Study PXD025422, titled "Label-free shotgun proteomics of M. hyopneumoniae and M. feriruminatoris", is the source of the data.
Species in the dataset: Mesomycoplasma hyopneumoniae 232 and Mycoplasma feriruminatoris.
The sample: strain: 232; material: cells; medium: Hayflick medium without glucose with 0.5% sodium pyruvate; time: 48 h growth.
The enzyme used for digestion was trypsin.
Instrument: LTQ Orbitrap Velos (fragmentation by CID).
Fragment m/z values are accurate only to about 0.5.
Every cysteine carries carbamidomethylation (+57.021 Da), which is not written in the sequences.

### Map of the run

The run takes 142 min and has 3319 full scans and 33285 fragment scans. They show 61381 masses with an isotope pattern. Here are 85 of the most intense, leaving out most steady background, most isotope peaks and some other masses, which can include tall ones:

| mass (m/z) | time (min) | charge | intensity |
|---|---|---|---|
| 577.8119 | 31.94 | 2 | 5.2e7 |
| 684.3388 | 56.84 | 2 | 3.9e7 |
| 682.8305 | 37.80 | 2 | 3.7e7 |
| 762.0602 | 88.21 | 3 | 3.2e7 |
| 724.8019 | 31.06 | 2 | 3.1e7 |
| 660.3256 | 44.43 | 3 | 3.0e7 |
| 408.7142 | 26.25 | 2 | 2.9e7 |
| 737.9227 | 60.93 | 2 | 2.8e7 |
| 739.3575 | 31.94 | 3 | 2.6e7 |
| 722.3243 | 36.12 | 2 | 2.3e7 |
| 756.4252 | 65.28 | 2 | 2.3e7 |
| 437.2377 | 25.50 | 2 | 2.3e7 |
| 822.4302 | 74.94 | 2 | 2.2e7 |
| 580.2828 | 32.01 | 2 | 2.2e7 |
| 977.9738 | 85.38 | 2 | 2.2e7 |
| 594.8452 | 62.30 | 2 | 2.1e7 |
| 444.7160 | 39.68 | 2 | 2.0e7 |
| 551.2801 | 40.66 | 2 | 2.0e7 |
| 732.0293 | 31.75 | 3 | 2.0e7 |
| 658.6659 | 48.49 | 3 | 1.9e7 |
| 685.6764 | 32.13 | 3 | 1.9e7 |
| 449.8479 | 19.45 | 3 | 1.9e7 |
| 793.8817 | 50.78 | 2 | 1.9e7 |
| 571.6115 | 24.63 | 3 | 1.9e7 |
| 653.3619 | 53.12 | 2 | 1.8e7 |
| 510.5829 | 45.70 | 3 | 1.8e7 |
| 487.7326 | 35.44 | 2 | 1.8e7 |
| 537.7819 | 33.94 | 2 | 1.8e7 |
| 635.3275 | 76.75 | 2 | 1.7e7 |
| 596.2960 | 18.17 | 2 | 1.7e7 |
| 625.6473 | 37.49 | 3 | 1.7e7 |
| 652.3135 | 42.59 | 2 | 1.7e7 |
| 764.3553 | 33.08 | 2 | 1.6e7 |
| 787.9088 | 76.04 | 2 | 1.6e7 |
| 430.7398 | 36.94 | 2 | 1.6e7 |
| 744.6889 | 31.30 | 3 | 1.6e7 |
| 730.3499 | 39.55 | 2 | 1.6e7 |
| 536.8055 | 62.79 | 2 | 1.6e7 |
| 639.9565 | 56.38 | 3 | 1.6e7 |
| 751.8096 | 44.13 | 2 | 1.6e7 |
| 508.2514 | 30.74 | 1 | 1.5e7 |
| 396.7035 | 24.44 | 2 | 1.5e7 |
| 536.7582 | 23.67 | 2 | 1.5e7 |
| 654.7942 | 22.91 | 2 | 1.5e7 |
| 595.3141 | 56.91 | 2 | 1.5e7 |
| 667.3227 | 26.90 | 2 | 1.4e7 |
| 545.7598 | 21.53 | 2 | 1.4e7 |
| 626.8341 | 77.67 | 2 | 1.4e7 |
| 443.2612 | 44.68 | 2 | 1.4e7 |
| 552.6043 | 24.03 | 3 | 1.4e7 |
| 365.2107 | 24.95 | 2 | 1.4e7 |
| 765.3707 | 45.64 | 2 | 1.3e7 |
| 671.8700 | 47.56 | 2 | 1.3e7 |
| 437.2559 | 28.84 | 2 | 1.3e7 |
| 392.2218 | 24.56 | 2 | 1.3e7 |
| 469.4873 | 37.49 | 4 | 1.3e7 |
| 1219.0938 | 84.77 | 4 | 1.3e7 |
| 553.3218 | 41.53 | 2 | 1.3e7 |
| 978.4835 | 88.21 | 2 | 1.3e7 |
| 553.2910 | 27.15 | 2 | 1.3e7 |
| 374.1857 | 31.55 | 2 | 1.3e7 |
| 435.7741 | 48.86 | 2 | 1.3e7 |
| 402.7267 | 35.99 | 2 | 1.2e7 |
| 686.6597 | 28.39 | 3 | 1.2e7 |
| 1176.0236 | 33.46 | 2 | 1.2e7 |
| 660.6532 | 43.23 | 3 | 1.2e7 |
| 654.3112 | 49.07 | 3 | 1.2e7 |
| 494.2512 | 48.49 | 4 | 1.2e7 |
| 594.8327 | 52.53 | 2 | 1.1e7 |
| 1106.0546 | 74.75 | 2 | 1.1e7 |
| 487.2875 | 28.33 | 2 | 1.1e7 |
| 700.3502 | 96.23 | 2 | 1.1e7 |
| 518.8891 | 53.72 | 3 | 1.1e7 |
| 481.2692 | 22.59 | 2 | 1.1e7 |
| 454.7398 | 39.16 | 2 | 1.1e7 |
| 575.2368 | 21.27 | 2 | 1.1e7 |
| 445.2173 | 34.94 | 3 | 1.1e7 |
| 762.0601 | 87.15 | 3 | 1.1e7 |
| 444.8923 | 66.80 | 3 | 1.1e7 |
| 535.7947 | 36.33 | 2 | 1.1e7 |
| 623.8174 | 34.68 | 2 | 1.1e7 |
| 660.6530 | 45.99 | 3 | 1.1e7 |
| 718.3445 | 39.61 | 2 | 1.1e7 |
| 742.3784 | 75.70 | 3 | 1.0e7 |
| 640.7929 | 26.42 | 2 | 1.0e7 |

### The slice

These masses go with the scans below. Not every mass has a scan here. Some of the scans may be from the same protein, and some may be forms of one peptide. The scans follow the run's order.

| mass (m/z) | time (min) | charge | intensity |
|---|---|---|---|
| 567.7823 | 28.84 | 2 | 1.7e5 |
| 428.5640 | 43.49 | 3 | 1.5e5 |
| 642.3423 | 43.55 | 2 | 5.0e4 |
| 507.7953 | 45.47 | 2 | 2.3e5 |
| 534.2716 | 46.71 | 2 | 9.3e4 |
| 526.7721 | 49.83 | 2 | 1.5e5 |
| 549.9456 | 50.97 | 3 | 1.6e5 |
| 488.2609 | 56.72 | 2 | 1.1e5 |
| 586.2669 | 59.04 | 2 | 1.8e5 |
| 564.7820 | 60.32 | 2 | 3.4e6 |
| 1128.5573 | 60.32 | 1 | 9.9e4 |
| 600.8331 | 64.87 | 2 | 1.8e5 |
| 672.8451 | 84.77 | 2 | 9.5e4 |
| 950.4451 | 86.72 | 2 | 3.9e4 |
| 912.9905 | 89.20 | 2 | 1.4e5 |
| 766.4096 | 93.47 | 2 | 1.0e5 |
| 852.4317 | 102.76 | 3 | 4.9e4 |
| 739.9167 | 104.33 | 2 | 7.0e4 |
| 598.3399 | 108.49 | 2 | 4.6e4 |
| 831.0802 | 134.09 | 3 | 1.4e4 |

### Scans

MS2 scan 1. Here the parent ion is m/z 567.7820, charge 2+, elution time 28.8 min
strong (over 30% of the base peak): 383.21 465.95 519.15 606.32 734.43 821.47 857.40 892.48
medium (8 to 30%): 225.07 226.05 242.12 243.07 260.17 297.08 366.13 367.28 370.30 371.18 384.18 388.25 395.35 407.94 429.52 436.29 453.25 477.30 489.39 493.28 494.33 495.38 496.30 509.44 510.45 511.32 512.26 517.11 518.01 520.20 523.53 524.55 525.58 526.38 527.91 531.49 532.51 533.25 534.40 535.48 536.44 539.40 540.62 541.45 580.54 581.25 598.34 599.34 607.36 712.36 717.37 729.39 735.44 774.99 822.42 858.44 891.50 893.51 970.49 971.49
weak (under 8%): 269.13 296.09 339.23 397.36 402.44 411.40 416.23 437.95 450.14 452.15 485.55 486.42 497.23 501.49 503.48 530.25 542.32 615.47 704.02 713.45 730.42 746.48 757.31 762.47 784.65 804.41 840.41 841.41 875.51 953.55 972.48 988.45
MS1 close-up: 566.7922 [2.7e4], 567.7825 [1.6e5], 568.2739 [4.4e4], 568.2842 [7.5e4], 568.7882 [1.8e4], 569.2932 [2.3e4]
Identified fragments:
m/z 260.17: y2+ +IK
m/z 388.25: y3+ +Q
m/z 519.15: y4+ +M
m/z 606.32: y5+ +S
m/z 734.43: y6+ +Q
m/z 821.47: y7+ +S
m/z 411.40: y7++
m/z 892.48: y8+ +A
m/z 243.07: b2+ +QN
m/z 717.37: y6-NH3+
m/z 804.41: y7-NH3+
m/z 225.07: b2-H2O+
m/z 296.09: b3-H2O+
m/z 297.08: b3-NH3+
m/z 383.21: b4-H2O+
m/z 857.40: b8-H2O+
m/z 970.49: b9-H2O+
m/z 520.20: y4+ isotope
m/z 607.36: y5+ isotope
m/z 735.44: y6+ isotope
m/z 822.42: y7+ isotope
m/z 858.44: b8-H2O+ isotope
m/z 893.51: y8+ isotope
Peptide call: QNASQSMQIK
Chance of being right: 0.99

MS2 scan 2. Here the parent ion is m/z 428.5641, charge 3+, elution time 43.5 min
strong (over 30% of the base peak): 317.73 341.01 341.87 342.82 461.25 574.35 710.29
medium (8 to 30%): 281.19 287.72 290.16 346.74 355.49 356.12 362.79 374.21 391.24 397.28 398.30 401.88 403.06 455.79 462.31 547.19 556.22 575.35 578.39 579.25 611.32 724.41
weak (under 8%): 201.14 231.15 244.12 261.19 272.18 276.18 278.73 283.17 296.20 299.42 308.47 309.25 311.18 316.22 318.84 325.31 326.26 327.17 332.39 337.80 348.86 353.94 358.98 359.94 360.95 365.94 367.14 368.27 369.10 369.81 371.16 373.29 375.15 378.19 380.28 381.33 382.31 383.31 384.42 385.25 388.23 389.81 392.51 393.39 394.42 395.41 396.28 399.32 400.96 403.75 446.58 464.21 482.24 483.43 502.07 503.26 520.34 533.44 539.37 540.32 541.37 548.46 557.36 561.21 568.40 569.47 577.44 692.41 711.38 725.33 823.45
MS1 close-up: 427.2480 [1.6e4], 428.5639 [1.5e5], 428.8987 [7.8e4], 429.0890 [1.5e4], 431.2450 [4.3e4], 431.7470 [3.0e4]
Identified fragments:
m/z 261.19: y2+ +NK
m/z 374.21: y3+ +L
m/z 461.25: y4+ +S
m/z 574.35: y5+ +L
m/z 287.72: y5++
m/z 401.88: y7++ +PM
m/z 482.24: b5+
m/z 579.25: b6+ +P
m/z 710.29: b7+ +M
m/z 823.45: b8+ +L
m/z 455.79: b9++ +S
m/z 281.19: b6-H2O++
m/z 346.74: b7-H2O++
m/z 290.16: b6++ or b3-H2O+
m/z 356.12: b7++ or y3-H2O+
m/z 375.15: y3+ isotope
m/z 462.31: y4+ isotope
m/z 575.35: y5+ isotope
m/z 711.38: b7+ isotope
Peptide call: VAHSSPMLSLNK
Chance of being right: 0.99

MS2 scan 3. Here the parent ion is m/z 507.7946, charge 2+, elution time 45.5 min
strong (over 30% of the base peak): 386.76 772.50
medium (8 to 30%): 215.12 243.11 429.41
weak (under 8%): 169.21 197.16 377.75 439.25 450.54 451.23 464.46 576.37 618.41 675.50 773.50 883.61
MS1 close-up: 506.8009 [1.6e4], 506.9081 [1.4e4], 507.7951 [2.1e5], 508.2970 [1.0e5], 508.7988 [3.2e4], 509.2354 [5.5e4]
Identified fragments:
m/z 576.37: y6+
m/z 772.50: y8+ +PV
m/z 386.76: y8++
m/z 243.11: b2+ +IE
m/z 439.25: b4+ +PV
m/z 377.75: y8-H2O++
m/z 215.12: a2+
m/z 773.50: y8+ isotope
Peptide call: IEPVTLAGSK
Chance of being right: 0.90

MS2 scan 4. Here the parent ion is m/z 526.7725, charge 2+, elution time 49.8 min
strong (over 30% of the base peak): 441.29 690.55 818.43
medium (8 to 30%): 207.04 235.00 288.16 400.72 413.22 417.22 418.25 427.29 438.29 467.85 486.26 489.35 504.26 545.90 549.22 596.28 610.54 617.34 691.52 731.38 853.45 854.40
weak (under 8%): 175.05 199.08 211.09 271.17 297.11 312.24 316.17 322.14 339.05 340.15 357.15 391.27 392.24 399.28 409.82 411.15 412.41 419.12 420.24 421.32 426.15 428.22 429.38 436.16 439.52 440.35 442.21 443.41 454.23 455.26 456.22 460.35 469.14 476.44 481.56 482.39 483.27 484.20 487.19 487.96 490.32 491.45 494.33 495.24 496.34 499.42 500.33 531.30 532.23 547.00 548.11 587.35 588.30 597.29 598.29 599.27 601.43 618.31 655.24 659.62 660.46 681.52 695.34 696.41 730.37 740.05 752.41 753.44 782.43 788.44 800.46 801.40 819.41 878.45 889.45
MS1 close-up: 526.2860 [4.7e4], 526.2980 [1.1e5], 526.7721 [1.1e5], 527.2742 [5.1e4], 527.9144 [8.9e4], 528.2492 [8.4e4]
Identified fragments:
m/z 175.05: y1+ +R
m/z 288.16: y2+ +L
m/z 417.22: y3+ +E
m/z 504.26: y4+ +S
m/z 617.34: y5+ +L
m/z 731.38: y6+ +N
m/z 818.43: y7+ +S
m/z 889.45: y8+ +A
m/z 235.00: b2+ +YA
m/z 322.14: b3+ +S
m/z 436.16: b4+ +N
m/z 549.22: b5+ +L
m/z 878.45: b8+ +SEL
m/z 271.17: y2-NH3+
m/z 486.26: y4-H2O+
m/z 801.40: y7-NH3+
m/z 400.72: y7-H2O++
m/z 531.30: b5-H2O+
m/z 532.23: b5-NH3+
m/z 207.04: a2+
m/z 819.41: y7+ isotope
Peptide call: YASNLSELR
Chance of being right: 0.99

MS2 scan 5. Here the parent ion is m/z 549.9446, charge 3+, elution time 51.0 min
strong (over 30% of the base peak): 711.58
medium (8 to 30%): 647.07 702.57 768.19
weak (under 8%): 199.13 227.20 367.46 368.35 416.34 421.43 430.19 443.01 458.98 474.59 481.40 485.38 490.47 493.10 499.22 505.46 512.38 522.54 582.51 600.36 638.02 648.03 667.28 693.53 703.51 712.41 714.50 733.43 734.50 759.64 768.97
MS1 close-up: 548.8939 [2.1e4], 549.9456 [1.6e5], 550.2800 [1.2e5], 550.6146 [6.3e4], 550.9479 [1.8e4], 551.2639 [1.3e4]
Identified fragments:
m/z 582.51: y11++
m/z 647.07: y12++ +E
m/z 711.58: y13++ +E
m/z 768.19: y14++ +I
m/z 512.38: y14+++
m/z 227.20: b2+ +II
m/z 430.19: y4-H2O+
m/z 638.02: y12-H2O++
m/z 702.57: y13-H2O++
m/z 199.13: a2+
Peptide call: IIEESGASFHESLTK
Chance of being right: 0.99

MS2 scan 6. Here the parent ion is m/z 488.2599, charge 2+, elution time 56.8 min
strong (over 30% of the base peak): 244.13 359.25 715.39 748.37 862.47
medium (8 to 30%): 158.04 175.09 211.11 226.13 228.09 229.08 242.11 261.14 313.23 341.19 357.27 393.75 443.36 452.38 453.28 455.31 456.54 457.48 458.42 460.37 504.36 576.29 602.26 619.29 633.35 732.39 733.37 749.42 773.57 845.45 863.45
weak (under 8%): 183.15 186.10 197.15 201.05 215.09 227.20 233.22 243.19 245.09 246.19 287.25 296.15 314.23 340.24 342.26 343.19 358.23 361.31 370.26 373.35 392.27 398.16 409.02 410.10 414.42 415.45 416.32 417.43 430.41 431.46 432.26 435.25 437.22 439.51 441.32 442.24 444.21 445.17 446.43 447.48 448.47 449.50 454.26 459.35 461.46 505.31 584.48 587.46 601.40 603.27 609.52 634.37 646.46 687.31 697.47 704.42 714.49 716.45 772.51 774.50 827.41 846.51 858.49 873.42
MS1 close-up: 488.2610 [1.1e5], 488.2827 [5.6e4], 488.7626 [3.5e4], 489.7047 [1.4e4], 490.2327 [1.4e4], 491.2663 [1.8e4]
Identified fragments:
m/z 244.13: y2+ +PK
m/z 357.27: y3+ +I
m/z 504.36: y4+ +F
m/z 633.35: y5+ +E
m/z 748.37: y6+ +D
m/z 862.47: y7+ +N
m/z 228.09: b2+ +IN
m/z 343.19: b3+ +D
m/z 619.29: b5+ +EF
m/z 732.39: b6+ +I
m/z 226.13: y2-H2O+
m/z 340.24: y3-NH3+
m/z 845.45: y7-NH3+
m/z 211.11: b2-NH3+
m/z 602.26: b5-NH3+
m/z 715.39: b6-NH3+
m/z 505.31: y4+ isotope
m/z 603.27: b5-NH3+ isotope
m/z 634.37: y5+ isotope
m/z 716.45: b6-NH3+ isotope
m/z 733.37: b6+ isotope
m/z 749.42: y6+ isotope
m/z 846.51: y7-NH3+ isotope
m/z 863.45: y7+ isotope
Peptide call: INDEFIPK
Chance of being right: 0.98

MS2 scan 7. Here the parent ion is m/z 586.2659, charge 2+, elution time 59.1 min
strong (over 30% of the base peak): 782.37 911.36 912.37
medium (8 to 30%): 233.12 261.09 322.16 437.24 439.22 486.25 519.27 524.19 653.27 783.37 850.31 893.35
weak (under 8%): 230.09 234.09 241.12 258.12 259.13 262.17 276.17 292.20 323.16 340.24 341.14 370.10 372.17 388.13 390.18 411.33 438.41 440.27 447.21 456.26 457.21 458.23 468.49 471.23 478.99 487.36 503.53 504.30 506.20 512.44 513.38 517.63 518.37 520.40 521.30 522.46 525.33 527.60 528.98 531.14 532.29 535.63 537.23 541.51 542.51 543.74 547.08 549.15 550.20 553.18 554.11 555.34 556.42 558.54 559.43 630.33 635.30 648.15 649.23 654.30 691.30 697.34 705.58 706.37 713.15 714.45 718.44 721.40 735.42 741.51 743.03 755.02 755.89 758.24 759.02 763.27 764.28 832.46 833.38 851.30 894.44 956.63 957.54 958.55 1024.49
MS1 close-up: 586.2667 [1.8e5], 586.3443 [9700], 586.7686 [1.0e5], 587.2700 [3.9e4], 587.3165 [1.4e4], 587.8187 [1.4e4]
Identified fragments:
m/z 322.16: y2+ +FR
m/z 437.24: y3+ +D
m/z 524.19: y4+ +S
m/z 653.27: y5+ +E
m/z 782.37: y6+ +E
m/z 911.36: y7+ +E
m/z 1024.49: y8+ +L
m/z 261.09: b2+ +FL
m/z 390.18: b3+ +E
m/z 519.27: b4+ +E
m/z 850.31: b7+ +ESD
m/z 506.20: y4-H2O+
m/z 635.30: y5-H2O+
m/z 764.28: y6-H2O+
m/z 893.35: y7-H2O+
m/z 372.17: b3-H2O+
m/z 233.12: a2+
m/z 520.40: b4+ isotope
m/z 525.33: y4+ isotope
m/z 654.30: y5+ isotope
m/z 783.37: y6+ isotope
m/z 851.30: b7+ isotope
m/z 894.44: y7-H2O+ isotope
m/z 912.37: y7+ isotope
Peptide call: FLEEESDFR
Chance of being right: 0.99

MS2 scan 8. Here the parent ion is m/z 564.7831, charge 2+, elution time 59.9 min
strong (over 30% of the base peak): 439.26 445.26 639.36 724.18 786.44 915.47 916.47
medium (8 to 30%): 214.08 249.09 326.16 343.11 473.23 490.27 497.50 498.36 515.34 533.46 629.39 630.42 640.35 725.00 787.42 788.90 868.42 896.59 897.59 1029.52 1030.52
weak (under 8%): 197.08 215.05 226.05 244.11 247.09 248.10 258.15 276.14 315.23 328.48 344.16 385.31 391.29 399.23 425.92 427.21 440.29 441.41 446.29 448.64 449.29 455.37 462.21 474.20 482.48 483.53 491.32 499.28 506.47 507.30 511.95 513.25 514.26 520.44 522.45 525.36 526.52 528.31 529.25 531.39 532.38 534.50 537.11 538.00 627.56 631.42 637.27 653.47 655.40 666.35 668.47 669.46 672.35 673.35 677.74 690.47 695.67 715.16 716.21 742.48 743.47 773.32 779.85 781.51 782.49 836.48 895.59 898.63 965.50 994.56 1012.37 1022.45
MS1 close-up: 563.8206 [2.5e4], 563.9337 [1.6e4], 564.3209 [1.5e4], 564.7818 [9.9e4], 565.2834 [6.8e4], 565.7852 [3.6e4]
Identified fragments:
m/z 276.14: y2+ +EK
m/z 439.26: y3+ +Y
m/z 639.36: y5+ +SI
m/z 786.44: y6+ +F
m/z 915.47: y7+ +E
m/z 1029.52: y8+ +N
m/z 515.34: y8++
m/z 214.08: b2+ +VN
m/z 343.11: b3+ +E
m/z 490.27: b4+ +F
m/z 690.47: b6+ +SI
m/z 258.15: y2-H2O+
m/z 197.08: b2-NH3+
m/z 326.16: b3-NH3+
m/z 473.23: b4-NH3+
m/z 672.35: b6-H2O+
m/z 673.35: b6-NH3+
m/z 836.48: b7-NH3+
m/z 965.50: b8-NH3+
m/z 315.23: a3+
m/z 440.29: y3+ isotope
m/z 474.20: b4-NH3+ isotope
m/z 491.32: b4+ isotope
m/z 640.35: y5+ isotope
m/z 787.42: y6+ isotope
m/z 916.47: y7+ isotope
m/z 1030.52: y8+ isotope
Peptide call: VNEFSIYEK
Chance of being right: 0.99

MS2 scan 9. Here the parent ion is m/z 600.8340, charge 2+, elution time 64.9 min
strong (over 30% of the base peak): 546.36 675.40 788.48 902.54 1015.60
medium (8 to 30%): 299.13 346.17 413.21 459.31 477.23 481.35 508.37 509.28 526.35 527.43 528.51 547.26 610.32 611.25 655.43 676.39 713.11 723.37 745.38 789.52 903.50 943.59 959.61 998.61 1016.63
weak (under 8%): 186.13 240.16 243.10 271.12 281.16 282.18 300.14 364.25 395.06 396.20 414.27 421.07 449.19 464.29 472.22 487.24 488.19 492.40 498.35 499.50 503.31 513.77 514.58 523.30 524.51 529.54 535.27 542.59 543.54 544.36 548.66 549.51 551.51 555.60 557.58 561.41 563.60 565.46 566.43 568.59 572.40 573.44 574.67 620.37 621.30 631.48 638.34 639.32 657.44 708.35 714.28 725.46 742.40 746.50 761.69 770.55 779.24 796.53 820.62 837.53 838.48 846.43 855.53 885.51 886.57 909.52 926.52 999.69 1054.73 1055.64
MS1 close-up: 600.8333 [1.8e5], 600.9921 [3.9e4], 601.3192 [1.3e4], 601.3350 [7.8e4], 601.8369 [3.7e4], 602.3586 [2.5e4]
Identified fragments:
m/z 346.17: y3+ +AQK
m/z 459.31: y4+ +L
m/z 546.36: y5+ +S
m/z 675.40: y6+ +E
m/z 788.48: y7+ +I
m/z 902.54: y8+ +N
m/z 1015.60: y9+ +L
m/z 186.13: b2+ +NA
m/z 299.13: b3+ +L
m/z 413.21: b4+ +N
m/z 526.35: b5+ +I
m/z 655.43: b6+ +E
m/z 742.40: b7+ +S
m/z 855.53: b8+ +L
m/z 926.52: b9+ +A
m/z 657.44: y6-H2O+
m/z 770.55: y7-H2O+
m/z 885.51: y8-NH3+
m/z 998.61: y9-NH3+
m/z 281.16: b3-H2O+
m/z 282.18: b3-NH3+
m/z 396.20: b4-NH3+
m/z 638.34: b6-NH3+
m/z 725.46: b7-NH3+
m/z 837.53: b8-H2O+
m/z 909.52: b9-NH3+
m/z 271.12: a3+
m/z 498.35: a5+
m/z 508.37: y9++ or b5-H2O+
m/z 414.27: b4+ isotope
m/z 527.43: b5+ isotope
m/z 547.26: y5+ isotope
m/z 639.32: b6-NH3+ isotope
m/z 676.39: y6+ isotope
m/z 789.52: y7+ isotope
m/z 886.57: y8-NH3+ isotope
m/z 903.50: y8+ isotope
m/z 999.69: y9-NH3+ isotope
m/z 1016.63: y9+ isotope
Peptide call: NALNIESLAQK
Chance of being right: 0.99

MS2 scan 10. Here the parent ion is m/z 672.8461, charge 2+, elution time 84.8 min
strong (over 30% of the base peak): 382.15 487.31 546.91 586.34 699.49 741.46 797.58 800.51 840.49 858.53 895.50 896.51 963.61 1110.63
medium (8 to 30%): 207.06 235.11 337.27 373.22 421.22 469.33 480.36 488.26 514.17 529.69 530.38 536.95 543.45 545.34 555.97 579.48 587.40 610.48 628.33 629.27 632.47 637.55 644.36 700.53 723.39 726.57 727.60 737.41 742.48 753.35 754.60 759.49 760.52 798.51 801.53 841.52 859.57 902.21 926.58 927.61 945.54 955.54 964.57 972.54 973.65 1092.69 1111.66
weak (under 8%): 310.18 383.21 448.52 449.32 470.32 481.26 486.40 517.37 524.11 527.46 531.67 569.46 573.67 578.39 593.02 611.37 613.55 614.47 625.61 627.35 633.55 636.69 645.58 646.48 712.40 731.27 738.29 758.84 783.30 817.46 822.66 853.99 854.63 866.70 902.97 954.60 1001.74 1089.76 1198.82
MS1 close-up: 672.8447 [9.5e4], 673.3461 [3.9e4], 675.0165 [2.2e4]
Identified fragments:
m/z 373.22: y3+ +PEK
m/z 487.31: y4+ +N
m/z 586.34: y5+ +V
m/z 699.49: y6+ +L
m/z 800.51: y7+ +T
m/z 963.61: y8+ +Y
m/z 1110.63: y9+ +F
m/z 555.97: y9++
m/z 235.11: b2+ +SF
m/z 382.15: b3+ +F
m/z 545.34: b4+ +Y
m/z 646.48: b5+ +T
m/z 759.49: b6+ +L
m/z 858.53: b7+ +V
m/z 972.54: b8+ +N
m/z 469.33: y4-H2O+
m/z 945.54: y8-H2O+
m/z 628.33: b5-H2O+
m/z 741.46: b6-H2O+
m/z 840.49: b7-H2O+
m/z 954.60: b8-H2O+
m/z 955.54: b8-NH3+
m/z 517.37: a4+
m/z 383.21: b3+ isotope
m/z 488.26: y4+ isotope
m/z 587.40: y5+ isotope
m/z 629.27: b5-H2O+ isotope
m/z 700.53: y6+ isotope
m/z 742.48: b6-H2O+ isotope
m/z 760.52: b6+ isotope
m/z 801.53: y7+ isotope
m/z 841.52: b7-H2O+ isotope
m/z 859.57: b7+ isotope
m/z 964.57: y8+ isotope
m/z 973.65: b8+ isotope
m/z 1111.66: y9+ isotope
Peptide call: SFFYTLVNPEK
Chance of being right: 0.99

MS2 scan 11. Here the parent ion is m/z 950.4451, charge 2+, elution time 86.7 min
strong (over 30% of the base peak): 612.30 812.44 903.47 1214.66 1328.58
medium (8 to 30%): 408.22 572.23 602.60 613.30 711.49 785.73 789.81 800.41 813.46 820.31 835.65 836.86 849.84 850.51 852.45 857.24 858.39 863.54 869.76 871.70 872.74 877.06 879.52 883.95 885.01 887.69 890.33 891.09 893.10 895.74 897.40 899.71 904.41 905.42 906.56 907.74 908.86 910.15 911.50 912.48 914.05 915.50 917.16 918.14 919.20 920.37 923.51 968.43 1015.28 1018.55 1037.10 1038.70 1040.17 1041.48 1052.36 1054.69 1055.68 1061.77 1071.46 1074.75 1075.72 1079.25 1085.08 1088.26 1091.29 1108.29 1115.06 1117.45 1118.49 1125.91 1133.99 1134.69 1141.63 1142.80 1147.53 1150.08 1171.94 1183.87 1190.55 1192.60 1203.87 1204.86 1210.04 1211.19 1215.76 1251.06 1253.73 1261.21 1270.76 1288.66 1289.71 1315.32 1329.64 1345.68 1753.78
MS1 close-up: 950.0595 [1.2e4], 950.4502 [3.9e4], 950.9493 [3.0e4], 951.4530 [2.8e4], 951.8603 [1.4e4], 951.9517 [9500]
Identified fragments:
m/z 408.22: y3+ +NFK
m/z 612.30: y5+ +GF
m/z 711.49: y6+ +V
m/z 812.44: y7+ +T
m/z 1054.69: y9+ +LE
m/z 1214.66: y10+ +C
m/z 1328.58: y11+ +N
m/z 572.23: b5+
m/z 1288.66: b11+
m/z 1345.68: b12+ +G
m/z 1753.78: b15+ +FNF
m/z 923.51: y8-H2O+
m/z 1071.46: b9-NH3+
m/z 613.30: y5+ isotope
m/z 813.46: y7+ isotope
m/z 1055.68: y9+ isotope
m/z 1215.76: y10+ isotope
m/z 1289.71: b11+ isotope
m/z 1329.64: y11+ isotope
Peptide call: NSEQLNCLETVGFNFK
Chance of being right: 0.99

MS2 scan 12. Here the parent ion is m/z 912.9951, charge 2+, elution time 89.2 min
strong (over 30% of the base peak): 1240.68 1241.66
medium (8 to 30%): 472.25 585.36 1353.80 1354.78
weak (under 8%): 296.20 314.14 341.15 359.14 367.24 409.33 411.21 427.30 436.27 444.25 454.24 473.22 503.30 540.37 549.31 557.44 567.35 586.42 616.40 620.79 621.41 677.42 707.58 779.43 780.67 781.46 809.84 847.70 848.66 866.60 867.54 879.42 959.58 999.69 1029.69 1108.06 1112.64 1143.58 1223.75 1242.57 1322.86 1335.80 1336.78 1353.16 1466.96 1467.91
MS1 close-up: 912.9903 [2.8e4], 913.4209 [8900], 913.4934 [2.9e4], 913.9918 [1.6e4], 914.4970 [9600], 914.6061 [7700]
Identified fragments:
m/z 866.60: y7+
m/z 1143.58: y9+ +NY
m/z 1240.68: y10+ +P
m/z 620.79: y10++
m/z 1353.80: y11+ +L
m/z 677.42: y11++
m/z 1466.96: y12+ +I
m/z 359.14: b4+
m/z 472.25: b5+ +I
m/z 585.36: b6+ +L
m/z 1223.75: y10-NH3+
m/z 341.15: b4-H2O+
m/z 454.24: b5-H2O+
m/z 567.35: b6-H2O+
m/z 444.25: a5+
m/z 473.22: b5+ isotope
m/z 586.42: b6+ isotope
m/z 867.54: y7+ isotope
m/z 1241.66: y10+ isotope
m/z 1354.78: y11+ isotope
m/z 1467.91: y12+ isotope
Peptide call: ISSAILPNYSYIENLK
Chance of being right: 0.99

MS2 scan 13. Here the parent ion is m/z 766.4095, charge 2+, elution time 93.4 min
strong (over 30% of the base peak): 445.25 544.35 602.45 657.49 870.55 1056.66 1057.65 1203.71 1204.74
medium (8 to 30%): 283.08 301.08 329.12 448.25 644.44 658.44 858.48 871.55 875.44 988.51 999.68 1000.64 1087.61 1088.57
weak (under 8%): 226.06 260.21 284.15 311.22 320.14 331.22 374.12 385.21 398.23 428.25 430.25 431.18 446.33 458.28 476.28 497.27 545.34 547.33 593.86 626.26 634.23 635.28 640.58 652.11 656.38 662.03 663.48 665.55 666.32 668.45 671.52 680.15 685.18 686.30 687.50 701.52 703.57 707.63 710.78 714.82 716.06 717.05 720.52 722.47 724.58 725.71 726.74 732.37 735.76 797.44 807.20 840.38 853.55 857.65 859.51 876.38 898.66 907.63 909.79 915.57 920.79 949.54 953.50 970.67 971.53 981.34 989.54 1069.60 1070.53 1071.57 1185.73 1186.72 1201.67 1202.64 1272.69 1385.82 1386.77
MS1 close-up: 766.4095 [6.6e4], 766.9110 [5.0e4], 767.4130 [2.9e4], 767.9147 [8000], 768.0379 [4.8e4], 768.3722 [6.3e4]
Identified fragments:
m/z 260.21: y2+ +LK
m/z 331.22: y3+ +A
m/z 445.25: y4+ +N
m/z 544.35: y5+ +V
m/z 657.49: y6+ +L
m/z 870.55: y8+ +NV
m/z 999.68: y9+ +E
m/z 1056.66: y10+ +G
m/z 1203.71: y11+ +F
m/z 602.45: y11++
m/z 329.12: b4+
m/z 476.28: b5+ +F
m/z 875.44: b9+
m/z 988.51: b10+ +L
m/z 1087.61: b11+ +V
m/z 1201.67: b12+ +N
m/z 1272.69: b13+ +A
m/z 1385.82: b14+ +L
m/z 428.25: y4-NH3+
m/z 853.55: y8-NH3+
m/z 1185.73: y11-H2O+
m/z 1186.72: y11-NH3+
m/z 311.22: b4-H2O+
m/z 458.28: b5-H2O+
m/z 644.44: b7-H2O+
m/z 858.48: b9-NH3+
m/z 1069.60: b11-H2O+
m/z 1070.53: b11-NH3+
m/z 301.08: a4+
m/z 448.25: a5+
m/z 446.33: y4+ isotope
m/z 545.34: y5+ isotope
m/z 658.44: y6+ isotope
m/z 859.51: b9-NH3+ isotope
m/z 871.55: y8+ isotope
m/z 876.38: b9+ isotope
m/z 989.54: b10+ isotope
m/z 1000.64: y9+ isotope
m/z 1057.65: y10+ isotope
m/z 1071.57: b11-NH3+ isotope
m/z 1088.57: b11+ isotope
m/z 1204.74: y11+ isotope
Peptide call: GDGVFGENVLVNALK
Chance of being right: 0.99

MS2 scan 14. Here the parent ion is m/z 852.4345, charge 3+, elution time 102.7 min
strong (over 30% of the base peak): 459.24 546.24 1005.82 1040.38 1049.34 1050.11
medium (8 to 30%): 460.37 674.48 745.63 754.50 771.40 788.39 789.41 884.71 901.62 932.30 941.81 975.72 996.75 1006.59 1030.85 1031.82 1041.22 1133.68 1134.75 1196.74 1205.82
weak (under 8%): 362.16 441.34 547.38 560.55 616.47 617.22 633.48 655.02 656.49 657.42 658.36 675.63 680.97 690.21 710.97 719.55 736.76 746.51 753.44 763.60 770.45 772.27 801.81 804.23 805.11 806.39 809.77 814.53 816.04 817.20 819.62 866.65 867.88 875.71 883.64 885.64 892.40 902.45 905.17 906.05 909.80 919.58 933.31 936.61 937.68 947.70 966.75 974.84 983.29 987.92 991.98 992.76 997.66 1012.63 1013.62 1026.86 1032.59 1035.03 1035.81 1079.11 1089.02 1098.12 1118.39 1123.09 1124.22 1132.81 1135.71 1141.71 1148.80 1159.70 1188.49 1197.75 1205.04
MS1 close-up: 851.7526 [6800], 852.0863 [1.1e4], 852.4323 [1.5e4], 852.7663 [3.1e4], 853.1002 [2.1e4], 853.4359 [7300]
Identified fragments:
m/z 362.16: y3+ +SQK
m/z 459.24: y4+ +P
m/z 546.24: y5+ +S
m/z 674.48: y6+ +Q
m/z 788.39: y7+ +N
m/z 901.62: y8+ +L
m/z 1159.70: y10+ +EE
m/z 936.61: b7+
m/z 884.71: b14++
m/z 941.81: b15++ +N
m/z 1005.82: b16++ +Q
m/z 1049.34: b17++ +S
m/z 996.75: b16-H2O++
m/z 771.40: b6-H2O+ or y7-NH3+
m/z 1040.38: b17-H2O++ or b17-NH3++
m/z 460.37: y4+ isotope
m/z 547.38: y5+ isotope
m/z 902.45: y8+ isotope
Peptide call: LERENFFLFSLEELNQSPSQK
Chance of being right: 0.99

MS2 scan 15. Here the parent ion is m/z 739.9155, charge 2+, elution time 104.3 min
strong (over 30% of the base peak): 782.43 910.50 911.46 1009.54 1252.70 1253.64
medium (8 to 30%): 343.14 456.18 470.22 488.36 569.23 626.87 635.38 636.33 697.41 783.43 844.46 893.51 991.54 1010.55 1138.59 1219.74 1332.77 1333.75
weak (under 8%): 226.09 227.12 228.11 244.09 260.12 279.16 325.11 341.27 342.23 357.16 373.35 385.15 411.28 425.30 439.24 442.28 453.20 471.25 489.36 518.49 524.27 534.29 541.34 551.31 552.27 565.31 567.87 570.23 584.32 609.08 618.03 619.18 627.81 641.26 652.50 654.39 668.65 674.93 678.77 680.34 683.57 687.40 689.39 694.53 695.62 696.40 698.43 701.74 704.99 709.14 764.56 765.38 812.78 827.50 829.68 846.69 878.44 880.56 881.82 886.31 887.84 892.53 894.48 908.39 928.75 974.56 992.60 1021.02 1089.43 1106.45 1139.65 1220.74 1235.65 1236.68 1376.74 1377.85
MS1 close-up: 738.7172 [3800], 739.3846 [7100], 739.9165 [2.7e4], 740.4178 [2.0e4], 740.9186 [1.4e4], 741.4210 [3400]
Identified fragments:
m/z 260.12: y2+ +IK
m/z 373.35: y3+ +L
m/z 488.36: y4+ +D
m/z 635.38: y5+ +F
m/z 782.43: y6+ +F
m/z 910.50: y7+ +Q
m/z 456.18: y7++
m/z 1009.54: y8+ +V
m/z 1138.59: y9+ +E
m/z 1252.70: y10+ +N
m/z 626.87: y10++
m/z 227.12: b2+ +II
m/z 341.27: b3+ +N
m/z 470.22: b4+ +E
m/z 569.23: b5+ +V
m/z 697.41: b6+ +Q
m/z 844.46: b7+ +F
m/z 991.54: b8+ +F
m/z 1219.74: b10+ +DL
m/z 1332.77: b11+ +I
m/z 765.38: y6-NH3+
m/z 892.53: y7-H2O+
m/z 893.51: y7-NH3+
m/z 1235.65: y10-NH3+
m/z 453.20: b4-NH3+
m/z 551.31: b5-H2O+
m/z 552.27: b5-NH3+
m/z 680.34: b6-NH3+
m/z 827.50: b7-NH3+
m/z 974.56: b8-NH3+
m/z 1089.43: b9-NH3+
m/z 442.28: a4+
m/z 541.34: a5+
m/z 489.36: y4+ isotope
m/z 570.23: b5+ isotope
m/z 636.33: y5+ isotope
m/z 698.43: b6+ isotope
m/z 783.43: y6+ isotope
m/z 894.48: y7-NH3+ isotope
m/z 911.46: y7+ isotope
m/z 1010.55: y8+ isotope
m/z 1139.65: y9+ isotope
m/z 1220.74: b10+ isotope
m/z 1236.68: y10-NH3+ isotope
m/z 1253.64: y10+ isotope
m/z 1333.75: b11+ isotope
Peptide call: IINEVQFFDLIK
Chance of being right: 0.99

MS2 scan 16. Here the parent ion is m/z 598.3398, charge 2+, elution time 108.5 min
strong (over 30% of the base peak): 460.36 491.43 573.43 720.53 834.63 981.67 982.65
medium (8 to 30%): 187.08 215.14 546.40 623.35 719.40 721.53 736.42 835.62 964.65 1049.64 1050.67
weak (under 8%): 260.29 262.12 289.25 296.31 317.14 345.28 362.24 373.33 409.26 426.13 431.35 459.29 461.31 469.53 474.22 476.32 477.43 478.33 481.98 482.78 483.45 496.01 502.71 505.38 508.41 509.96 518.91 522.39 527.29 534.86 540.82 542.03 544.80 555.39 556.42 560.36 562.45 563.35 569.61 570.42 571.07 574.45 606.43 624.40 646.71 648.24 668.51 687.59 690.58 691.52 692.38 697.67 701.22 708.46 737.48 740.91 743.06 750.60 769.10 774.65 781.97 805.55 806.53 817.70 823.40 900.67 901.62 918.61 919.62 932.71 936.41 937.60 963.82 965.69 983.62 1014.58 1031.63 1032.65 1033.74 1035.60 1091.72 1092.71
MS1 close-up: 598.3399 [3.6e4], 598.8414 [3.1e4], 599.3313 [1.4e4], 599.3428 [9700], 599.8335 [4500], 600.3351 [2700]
Identified fragments:
m/z 260.29: y2+ +IK
m/z 373.33: y3+ +I
m/z 460.36: y4+ +S
m/z 573.43: y5+ +I
m/z 720.53: y6+ +F
m/z 834.63: y7+ +N
m/z 981.67: y8+ +F
m/z 491.43: y8++
m/z 215.14: b2+ +DV
m/z 362.24: b3+ +F
m/z 476.32: b4+ +N
m/z 623.35: b5+ +F
m/z 736.42: b6+ +I
m/z 823.40: b7+ +S
m/z 1049.64: b9+ +II
m/z 555.39: y5-H2O+
m/z 964.65: y8-NH3+
m/z 459.29: b4-NH3+
m/z 719.40: b6-NH3+
m/z 805.55: b7-H2O+
m/z 918.61: b8-H2O+
m/z 1031.63: b9-H2O+
m/z 1032.65: b9-NH3+
m/z 187.08: a2+
m/z 708.46: a6+
m/z 461.31: y4+ isotope
m/z 477.43: b4+ isotope
m/z 574.45: y5+ isotope
m/z 624.40: b5+ isotope
m/z 721.53: y6+ isotope
m/z 737.48: b6+ isotope
m/z 835.62: y7+ isotope
m/z 965.69: y8-NH3+ isotope
m/z 982.65: y8+ isotope
m/z 1033.74: b9-NH3+ isotope
m/z 1050.67: b9+ isotope
Peptide call: DVFNFISIIK
Chance of being right: 0.99

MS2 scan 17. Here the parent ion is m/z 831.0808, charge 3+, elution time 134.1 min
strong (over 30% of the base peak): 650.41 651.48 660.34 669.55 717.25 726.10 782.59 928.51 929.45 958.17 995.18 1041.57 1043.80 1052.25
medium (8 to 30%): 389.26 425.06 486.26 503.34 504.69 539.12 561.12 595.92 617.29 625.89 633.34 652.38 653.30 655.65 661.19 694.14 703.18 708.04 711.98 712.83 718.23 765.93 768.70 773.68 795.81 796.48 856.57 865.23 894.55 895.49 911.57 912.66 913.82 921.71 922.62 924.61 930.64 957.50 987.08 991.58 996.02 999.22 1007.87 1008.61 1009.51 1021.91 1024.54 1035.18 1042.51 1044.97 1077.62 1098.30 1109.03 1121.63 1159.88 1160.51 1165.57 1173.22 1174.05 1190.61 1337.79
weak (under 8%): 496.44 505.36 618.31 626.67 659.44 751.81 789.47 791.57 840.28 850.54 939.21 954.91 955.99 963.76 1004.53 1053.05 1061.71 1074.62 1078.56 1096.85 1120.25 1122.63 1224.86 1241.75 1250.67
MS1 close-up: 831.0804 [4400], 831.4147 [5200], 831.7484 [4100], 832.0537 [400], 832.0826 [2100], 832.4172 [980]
Identified fragments:
m/z 389.26: y3+ +NQK
m/z 503.34: y4+ +N
m/z 650.41: y5+ +F
m/z 928.51: y7+ +DY
m/z 1041.57: y8+ +I
m/z 1241.75: y10+ +SL
m/z 999.22: y17++
m/z 895.49: b8+
m/z 1008.61: b9+ +I
m/z 1121.63: b10+ +I
m/z 1250.67: b11+ +E
m/z 625.89: b11++
m/z 1337.79: b12+ +S
m/z 669.55: b12++
m/z 726.10: b13++ +L
m/z 782.59: b14++ +I
m/z 921.71: b16++ +DY
m/z 995.18: b17++ +F
m/z 1052.25: b18++ +N
m/z 1109.03: b19++ +N
m/z 1173.22: b20++ +Q
m/z 486.26: y4-NH3+
m/z 633.34: y5-NH3+
m/z 1024.54: y8-NH3+
m/z 991.58: b9-NH3+
m/z 773.68: b14-H2O++
m/z 796.48: b7+ or y6-NH3+
m/z 929.45: y7+ isotope
m/z 1009.51: b9+ isotope
m/z 1042.51: y8+ isotope
m/z 1122.63: b10+ isotope
Peptide call: NQHDFGPVIIESLIDYFNNQK
Chance of being right: 0.99

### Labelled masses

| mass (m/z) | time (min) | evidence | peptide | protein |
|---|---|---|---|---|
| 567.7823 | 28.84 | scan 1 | QNASQSMQIK | ligA |
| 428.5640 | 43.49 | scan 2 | VAHSSPMLSLNK | ligA |
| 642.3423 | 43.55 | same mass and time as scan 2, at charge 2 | VAHSSPMLSLNK | ligA |
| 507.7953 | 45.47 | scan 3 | IEPVTLAGSK | ligA |
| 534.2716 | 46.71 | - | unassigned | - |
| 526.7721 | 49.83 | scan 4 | YASNLSELR | ligA |
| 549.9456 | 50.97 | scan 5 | IIEESGASFHESLTK | ligA |
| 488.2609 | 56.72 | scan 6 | INDEFIPK | ligA |
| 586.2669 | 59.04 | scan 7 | FLEEESDFR | ligA |
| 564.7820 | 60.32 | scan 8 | VNEFSIYEK | ligA |
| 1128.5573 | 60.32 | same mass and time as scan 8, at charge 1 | VNEFSIYEK | ligA |
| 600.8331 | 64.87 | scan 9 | NALNIESLAQK | ligA |
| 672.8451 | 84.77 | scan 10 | SFFYTLVNPEK | ligA |
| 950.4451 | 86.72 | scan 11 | NSEQLNCLETVGFNFK | ligA |
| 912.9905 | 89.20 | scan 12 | ISSAILPNYSYIENLK | ligA |
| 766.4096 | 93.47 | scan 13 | GDGVFGENVLVNALK | ligA |
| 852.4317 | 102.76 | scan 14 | LERENFFLFSLEELNQSPSQK | ligA |
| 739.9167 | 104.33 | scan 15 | IINEVQFFDLIK | ligA |
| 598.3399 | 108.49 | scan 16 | DVFNFISIIK | ligA |
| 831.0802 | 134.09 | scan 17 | NQHDFGPVIIESLIDYFNNQK | ligA |

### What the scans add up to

- Scans 1, 2, 3, 4, 5, 6, 7, 8, 9, 10, 11, 12, 13, 14, 15, 16 and 17: 17 peptides of DNA ligase (ligA, Q601T8, Mesomycoplasma hyopneumoniae). These scans cover residues 48-68, 80-91, 141-163, 222-230, 234-244, 276-285, 302-310, 354-379, 454-464, 505-514, 554-562, 571-607, 637-651 and 676-687 of its 692 residues.